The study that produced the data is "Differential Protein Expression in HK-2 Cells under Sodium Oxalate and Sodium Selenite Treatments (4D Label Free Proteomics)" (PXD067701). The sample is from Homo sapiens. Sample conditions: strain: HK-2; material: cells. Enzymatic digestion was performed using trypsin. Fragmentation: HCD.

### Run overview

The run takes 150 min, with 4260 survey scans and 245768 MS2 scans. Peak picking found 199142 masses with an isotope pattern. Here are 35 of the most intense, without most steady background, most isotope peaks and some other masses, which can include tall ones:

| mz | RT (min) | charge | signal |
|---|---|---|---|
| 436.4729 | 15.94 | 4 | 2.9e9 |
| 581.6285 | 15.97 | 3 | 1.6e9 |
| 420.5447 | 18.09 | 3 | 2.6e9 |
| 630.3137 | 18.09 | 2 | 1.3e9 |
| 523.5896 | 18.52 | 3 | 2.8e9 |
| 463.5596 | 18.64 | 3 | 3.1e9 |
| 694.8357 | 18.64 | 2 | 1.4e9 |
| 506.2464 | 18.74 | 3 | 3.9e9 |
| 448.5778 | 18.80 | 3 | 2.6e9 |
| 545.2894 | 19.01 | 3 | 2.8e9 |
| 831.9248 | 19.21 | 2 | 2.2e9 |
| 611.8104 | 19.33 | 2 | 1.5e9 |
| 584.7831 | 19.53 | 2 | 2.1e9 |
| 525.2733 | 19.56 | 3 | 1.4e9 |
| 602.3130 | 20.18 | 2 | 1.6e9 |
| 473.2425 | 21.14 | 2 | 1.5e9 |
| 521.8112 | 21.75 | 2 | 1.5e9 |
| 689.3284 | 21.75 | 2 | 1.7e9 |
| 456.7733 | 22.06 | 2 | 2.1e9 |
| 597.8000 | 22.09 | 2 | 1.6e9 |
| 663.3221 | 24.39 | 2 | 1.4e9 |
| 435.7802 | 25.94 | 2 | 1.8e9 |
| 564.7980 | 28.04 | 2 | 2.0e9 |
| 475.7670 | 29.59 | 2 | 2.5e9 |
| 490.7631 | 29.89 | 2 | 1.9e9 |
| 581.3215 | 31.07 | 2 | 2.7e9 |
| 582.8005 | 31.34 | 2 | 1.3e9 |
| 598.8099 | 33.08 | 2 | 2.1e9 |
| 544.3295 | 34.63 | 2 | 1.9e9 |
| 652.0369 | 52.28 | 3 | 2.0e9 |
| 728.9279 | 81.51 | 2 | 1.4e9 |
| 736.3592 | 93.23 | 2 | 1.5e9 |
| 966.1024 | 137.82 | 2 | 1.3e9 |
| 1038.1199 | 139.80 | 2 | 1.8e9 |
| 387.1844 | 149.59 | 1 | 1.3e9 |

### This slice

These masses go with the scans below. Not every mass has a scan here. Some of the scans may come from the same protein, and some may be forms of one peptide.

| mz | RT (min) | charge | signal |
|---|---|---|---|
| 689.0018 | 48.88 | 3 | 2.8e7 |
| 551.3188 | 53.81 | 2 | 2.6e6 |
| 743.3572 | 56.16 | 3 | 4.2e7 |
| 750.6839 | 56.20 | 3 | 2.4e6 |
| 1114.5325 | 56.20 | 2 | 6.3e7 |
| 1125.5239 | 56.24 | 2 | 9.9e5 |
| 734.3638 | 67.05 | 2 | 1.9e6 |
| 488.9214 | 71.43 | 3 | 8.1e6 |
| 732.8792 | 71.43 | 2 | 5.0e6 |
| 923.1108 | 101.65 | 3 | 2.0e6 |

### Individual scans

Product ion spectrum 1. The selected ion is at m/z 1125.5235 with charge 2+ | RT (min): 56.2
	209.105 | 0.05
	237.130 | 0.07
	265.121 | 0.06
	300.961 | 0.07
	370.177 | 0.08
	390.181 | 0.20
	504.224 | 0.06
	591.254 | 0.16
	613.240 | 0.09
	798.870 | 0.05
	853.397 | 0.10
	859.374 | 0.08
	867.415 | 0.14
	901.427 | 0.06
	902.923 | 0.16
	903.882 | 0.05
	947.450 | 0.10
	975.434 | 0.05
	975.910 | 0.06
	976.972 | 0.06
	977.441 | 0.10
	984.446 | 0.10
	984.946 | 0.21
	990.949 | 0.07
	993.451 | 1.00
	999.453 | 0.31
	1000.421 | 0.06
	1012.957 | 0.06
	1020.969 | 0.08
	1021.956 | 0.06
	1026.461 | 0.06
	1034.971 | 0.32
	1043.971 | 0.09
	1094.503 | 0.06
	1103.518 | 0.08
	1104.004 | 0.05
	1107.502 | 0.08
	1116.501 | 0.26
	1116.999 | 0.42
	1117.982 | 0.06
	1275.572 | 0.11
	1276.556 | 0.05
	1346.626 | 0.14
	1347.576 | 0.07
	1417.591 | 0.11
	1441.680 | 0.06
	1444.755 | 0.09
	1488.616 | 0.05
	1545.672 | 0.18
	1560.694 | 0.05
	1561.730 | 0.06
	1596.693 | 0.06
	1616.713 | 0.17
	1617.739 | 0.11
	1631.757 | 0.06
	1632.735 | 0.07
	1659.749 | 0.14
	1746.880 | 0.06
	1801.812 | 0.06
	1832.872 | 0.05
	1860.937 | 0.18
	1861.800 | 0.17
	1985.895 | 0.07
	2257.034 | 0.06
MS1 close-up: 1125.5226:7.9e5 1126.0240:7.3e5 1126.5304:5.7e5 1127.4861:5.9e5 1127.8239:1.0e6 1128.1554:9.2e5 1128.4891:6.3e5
Peak assignments: 390.18 y3, 504.22 y4, 591.25 y5, 1275.57 y11, 1346.63 y12, 1545.67 y15, 1616.71 y16, 1801.81 y18, 901.43 y18++, 1985.90 y20, 993.45 y20++, 1043.97 y21++, 265.12 b2, 975.43 b11, 1560.69 b16, 1659.75 b17, 999.45 b20++, 1034.97 b21++, 984.45 y20-H2O++, 984.95 y20-NH3++, 990.95 b20-NH3++, 1026.46 b21-NH3++, 1116.50 prec-H2O++, 1117.00 prec-NH3++, 209.11 int(HA)
Proposed peptide: YTPSGQAGAAASESLFVSNHAY + a sodium ion in place of a proton (+21.982 Da) (site open)
Conf.: 90%
Other possibilities: none found
From: Fructose-bisphosphate aldolase A (ALDOA, P04075)

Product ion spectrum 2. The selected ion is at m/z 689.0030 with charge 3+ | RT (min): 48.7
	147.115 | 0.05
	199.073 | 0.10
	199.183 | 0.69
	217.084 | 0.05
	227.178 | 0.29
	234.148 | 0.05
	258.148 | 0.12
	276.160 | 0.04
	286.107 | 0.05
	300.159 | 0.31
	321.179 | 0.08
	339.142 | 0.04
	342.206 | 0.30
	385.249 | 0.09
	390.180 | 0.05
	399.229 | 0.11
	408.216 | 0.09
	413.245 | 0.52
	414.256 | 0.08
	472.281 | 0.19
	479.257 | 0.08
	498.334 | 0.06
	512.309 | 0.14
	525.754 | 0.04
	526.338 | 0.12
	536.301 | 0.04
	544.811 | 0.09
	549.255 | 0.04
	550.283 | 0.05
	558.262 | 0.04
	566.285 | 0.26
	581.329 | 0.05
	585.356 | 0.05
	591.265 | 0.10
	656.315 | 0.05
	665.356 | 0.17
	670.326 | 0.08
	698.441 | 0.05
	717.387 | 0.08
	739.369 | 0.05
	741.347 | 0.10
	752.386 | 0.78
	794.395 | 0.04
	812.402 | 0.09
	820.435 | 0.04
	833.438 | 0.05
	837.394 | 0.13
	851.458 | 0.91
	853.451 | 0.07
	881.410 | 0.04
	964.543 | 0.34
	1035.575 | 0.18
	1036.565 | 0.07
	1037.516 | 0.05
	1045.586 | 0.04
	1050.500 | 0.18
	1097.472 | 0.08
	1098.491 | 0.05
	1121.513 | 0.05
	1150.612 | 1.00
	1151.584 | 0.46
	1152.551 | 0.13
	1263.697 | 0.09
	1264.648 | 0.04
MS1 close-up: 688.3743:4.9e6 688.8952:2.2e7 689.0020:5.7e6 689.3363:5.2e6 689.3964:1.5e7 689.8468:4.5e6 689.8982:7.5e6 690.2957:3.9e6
Peak assignments: 390.18 y3, 591.27 y5, 837.39 y7, 1037.52 y9, 670.33 b8, 741.35 b9, 812.40 b10, 794.40 b10-H2O, 881.41 b11-H2O, 1097.47 b13-H2O, 1098.49 b13-NH3, 258.15 a3
Proposed peptide: TPSGQAGAAASESLFVSNHAY
Conf.: 80%
Other possibilities: something unlisted, 20%
From: Fructose-bisphosphate aldolase A (ALDOA, P04075), if the peptide is right

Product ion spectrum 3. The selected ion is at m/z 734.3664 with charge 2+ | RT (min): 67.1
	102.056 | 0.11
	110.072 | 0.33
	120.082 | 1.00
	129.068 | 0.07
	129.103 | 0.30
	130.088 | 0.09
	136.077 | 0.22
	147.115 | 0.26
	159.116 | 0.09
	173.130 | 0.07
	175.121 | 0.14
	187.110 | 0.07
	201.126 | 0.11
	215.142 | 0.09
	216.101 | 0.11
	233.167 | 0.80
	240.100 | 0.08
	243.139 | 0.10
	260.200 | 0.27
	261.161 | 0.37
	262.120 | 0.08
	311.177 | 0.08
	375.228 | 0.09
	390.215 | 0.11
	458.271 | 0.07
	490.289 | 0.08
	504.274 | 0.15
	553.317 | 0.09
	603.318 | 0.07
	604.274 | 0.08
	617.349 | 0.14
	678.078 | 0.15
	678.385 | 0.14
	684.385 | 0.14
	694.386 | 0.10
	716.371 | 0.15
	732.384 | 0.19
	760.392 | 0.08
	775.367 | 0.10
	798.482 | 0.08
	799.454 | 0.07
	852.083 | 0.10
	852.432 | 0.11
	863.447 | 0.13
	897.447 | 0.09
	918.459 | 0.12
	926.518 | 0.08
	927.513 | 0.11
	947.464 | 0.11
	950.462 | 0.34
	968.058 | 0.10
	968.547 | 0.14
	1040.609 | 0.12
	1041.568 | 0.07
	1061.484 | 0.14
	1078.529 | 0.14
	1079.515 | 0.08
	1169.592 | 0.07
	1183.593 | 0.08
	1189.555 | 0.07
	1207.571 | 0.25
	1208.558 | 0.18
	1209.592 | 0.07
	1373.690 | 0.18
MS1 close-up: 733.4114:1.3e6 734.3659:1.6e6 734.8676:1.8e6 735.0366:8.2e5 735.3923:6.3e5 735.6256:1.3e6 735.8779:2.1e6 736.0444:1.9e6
Peak assignments: 147.12 y1, 260.20 y2, 375.23 y3, 504.27 y4, 617.35 y5, 732.38 y6, 950.46 y8, 1078.53 y9, 1207.57 y10, 604.27 y10++, 261.16 b2, 129.10 y1-H2O, 130.09 y1-NH3, 1061.48 y9-NH3, 1189.56 y10-H2O, 233.17 a2, 215.14 int(LE-CO), 216.10 int(QS), 243.14 int(LE), 102.06 imm E, 120.08 imm F
Proposed peptide: FLEQSMDIEDLK
Conf.: 99%
Other possibilities: none found
From: Chromosome-associated kinesin KIF4A (KIF4A, O95239) (or a close relative)

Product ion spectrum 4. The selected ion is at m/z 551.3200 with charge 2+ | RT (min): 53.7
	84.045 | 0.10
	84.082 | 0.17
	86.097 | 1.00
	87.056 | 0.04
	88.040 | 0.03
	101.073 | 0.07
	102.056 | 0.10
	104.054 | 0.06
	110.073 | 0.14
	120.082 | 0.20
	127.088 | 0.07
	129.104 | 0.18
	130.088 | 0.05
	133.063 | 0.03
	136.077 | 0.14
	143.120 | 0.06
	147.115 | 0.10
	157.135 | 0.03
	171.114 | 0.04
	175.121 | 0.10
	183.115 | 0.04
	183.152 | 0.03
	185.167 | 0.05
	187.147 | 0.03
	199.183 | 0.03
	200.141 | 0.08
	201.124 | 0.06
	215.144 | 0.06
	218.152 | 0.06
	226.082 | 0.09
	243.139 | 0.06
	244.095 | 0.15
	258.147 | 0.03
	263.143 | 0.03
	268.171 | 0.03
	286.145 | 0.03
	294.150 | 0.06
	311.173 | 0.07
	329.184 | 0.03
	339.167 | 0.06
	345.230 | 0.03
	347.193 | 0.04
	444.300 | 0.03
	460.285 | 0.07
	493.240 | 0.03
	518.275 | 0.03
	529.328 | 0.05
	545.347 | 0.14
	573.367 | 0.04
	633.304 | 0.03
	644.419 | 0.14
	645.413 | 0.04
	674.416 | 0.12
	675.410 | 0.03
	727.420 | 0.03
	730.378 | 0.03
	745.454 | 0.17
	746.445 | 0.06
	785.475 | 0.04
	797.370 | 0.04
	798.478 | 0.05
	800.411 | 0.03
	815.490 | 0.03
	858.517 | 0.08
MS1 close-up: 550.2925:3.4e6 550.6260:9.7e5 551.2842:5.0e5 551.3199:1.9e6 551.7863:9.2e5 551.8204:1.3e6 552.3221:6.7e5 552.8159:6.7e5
Peak assignments: 147.12 y1, 218.15 y2, 347.19 y3, 460.29 y4, 573.37 y5, 674.42 y6, 745.45 y7, 244.10 b2, 129.10 y1-H2O, 130.09 y1-NH3, 200.14 y2-H2O, 201.12 y2-NH3, 226.08 b2-H2O, 339.17 b3-H2O, 102.06 a1, 329.18 a3, 243.14 int(LE), 84.05 imm E-H2O, 84.08 imm K-NH3, 86.10 imm L/I, 87.06 imm N
Proposed peptide: ENIATILEAK
Conf.: 99%
Other possibilities: none found
From: Chromosome-associated kinesin KIF4A (KIF4A, O95239) (or a close relative)

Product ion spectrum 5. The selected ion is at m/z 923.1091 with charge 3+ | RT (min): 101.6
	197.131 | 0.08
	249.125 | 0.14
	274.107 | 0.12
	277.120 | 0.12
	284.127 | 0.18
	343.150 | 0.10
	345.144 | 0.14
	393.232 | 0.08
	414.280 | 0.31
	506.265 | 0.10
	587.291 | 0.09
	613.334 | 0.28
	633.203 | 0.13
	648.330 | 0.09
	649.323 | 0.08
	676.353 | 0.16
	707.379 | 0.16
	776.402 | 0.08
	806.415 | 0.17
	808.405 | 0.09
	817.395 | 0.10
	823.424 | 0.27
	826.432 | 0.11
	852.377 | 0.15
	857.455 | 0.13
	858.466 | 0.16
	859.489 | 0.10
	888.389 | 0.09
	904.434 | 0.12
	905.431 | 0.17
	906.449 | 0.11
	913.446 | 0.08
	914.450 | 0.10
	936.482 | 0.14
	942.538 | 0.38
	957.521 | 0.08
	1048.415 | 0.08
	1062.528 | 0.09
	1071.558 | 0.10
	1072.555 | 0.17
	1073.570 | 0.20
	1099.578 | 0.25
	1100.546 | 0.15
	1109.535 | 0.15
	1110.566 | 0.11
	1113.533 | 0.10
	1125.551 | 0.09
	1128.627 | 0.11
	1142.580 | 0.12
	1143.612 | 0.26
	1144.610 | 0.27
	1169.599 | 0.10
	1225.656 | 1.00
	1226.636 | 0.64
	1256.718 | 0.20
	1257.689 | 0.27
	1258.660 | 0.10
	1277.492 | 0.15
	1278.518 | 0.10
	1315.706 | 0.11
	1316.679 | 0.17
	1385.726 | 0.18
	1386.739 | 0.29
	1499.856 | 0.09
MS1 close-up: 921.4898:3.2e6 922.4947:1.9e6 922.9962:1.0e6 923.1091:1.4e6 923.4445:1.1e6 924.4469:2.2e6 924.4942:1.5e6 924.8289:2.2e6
Peak assignments: 942.54 y9, 1071.56 y10, 1225.66 y12, 613.33 y12++, 1110.57 y11-H2O, 1277.49 b11-H2O, 1072.56 y10 isotope
Proposed peptide: EISEGC(+57.02)QMC(+57.02)LSFVPGEPQVVVGTDK isolated at M+1
Conf.: 55%
Other possibilities: something unlisted, 45%
From: Chromosome-associated kinesin KIF4A (KIF4A, O95239), if the peptide is right

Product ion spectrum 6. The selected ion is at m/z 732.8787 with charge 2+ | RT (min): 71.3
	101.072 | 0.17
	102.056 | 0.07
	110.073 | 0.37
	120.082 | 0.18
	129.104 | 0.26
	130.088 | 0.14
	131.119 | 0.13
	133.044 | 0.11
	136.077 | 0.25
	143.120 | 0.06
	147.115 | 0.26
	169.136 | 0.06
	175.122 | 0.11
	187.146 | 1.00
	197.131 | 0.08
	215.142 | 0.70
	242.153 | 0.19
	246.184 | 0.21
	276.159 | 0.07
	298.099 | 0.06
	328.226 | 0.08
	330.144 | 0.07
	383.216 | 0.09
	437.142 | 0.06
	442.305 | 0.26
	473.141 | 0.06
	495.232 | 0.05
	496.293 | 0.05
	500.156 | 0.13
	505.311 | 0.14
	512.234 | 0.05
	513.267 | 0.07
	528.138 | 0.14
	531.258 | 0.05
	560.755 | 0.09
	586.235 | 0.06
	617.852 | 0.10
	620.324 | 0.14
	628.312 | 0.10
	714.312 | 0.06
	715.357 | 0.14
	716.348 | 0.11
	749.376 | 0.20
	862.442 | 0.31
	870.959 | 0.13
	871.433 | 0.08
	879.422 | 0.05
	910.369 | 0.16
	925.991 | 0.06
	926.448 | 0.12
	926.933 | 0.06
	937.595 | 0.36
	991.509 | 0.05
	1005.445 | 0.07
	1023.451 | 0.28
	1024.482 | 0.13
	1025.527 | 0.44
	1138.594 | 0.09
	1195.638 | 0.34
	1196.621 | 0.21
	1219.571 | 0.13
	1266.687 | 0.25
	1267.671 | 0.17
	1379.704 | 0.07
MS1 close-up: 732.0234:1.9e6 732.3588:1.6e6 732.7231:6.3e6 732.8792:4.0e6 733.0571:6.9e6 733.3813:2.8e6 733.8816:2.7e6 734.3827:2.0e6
Peak assignments: 147.12 y1, 246.18 y2, 442.31 y4, 937.60 y8, 617.85 y10++, 910.37 b7, 1023.45 b8, 512.23 b8++, 560.76 b9++, 1219.57 b10, 129.10 y1-H2O, 130.09 y1-NH3, 328.23 y3-NH3, 1005.45 b8-H2O, 383.22 int(PWV), 110.07 imm H, 133.04 imm C(cam)
Proposed peptide: DDC(+57.02)HPWVLPVVK
Conf.: 99%
Other possibilities: none found
From: Aspartate aminotransferase, cytoplasmic (GOT1, P17174)

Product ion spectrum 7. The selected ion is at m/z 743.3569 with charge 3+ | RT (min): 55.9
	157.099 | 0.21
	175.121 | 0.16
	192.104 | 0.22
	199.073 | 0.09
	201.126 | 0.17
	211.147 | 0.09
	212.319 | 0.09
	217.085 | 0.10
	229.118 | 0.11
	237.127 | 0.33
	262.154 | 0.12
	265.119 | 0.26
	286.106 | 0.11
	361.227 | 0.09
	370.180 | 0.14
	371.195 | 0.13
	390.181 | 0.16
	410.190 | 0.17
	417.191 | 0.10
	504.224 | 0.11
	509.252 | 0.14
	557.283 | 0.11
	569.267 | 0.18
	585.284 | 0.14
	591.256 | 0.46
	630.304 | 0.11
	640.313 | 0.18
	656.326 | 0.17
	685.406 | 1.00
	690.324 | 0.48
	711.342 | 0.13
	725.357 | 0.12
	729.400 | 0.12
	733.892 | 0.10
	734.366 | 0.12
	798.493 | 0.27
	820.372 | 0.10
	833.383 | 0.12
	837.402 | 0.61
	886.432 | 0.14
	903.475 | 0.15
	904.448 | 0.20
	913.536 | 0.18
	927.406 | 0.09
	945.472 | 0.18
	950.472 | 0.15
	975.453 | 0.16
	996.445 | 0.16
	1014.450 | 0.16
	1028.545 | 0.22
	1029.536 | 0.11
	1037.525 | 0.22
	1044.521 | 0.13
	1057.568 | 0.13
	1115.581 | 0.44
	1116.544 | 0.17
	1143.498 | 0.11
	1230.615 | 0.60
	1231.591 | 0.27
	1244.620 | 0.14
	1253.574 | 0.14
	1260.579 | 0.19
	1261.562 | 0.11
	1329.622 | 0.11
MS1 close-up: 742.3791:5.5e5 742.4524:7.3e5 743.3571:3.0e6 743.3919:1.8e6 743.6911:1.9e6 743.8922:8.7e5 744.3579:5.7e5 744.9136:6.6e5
Compared with scan 1, this peptide measures about 21.98 Da lighter. Shared peaks include scan 1's b2, b11, y3, y4 and y5. Shifted by that mass: scan 1's y11 to 1253.57.
Peak assignments: 390.18 y3, 504.22 y4, 591.26 y5, 690.32 y6, 837.40 y7, 950.47 y8, 1037.53 y9, 1253.57 y11, 265.12 b2, 833.38 b9, 975.45 b11, 820.37 y7-NH3, 410.19 y7-H2O++, 1260.58 b14-H2O, 1261.56 b14-NH3, 237.13 a2
Proposed peptide: YTPSGQAGAAASESLFVSNHAY
Conf.: 90%
Other possibilities: none found
From: Fructose-bisphosphate aldolase A (ALDOA, P04075)

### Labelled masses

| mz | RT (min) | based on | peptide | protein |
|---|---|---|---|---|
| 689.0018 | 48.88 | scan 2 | TPSGQAGAAASESLFVSNHAY (uncertain) | ALDOA, if the peptide is right |
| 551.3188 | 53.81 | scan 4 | ENIATILEAK | KIF4A (or a close relative) |
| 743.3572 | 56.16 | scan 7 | YTPSGQAGAAASESLFVSNHAY | ALDOA |
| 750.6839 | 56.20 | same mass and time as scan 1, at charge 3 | YTPSGQAGAAASESLFVSNHAY with a sodium ion in place of a proton (+21.982 Da) (unlocalised) | ALDOA |
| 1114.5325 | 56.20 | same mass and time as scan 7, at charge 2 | YTPSGQAGAAASESLFVSNHAY | ALDOA |
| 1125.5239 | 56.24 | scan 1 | YTPSGQAGAAASESLFVSNHAY with a sodium ion in place of a proton (+21.982 Da); the site is not settled | ALDOA |
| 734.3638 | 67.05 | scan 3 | FLEQSMDIEDLK | KIF4A (or a close relative) |
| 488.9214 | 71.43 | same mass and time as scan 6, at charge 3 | DDC(+57.02)HPWVLPVVK | GOT1 |
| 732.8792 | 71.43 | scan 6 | DDC(+57.02)HPWVLPVVK | GOT1 |
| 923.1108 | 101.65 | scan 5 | EISEGC(+57.02)QMC(+57.02)LSFVPGEPQVVVGTDK isolated at M+1 (uncertain) | KIF4A, if the peptide is right |

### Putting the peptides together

- Scans 3 and 4: 2 peptides of Chromosome-associated kinesin KIF4A (KIF4A, O95239). These scans cover residues 855-864 and 1034-1045 of its 1232 residues. Each could also come from a close relative. Scan 5 may belong here too.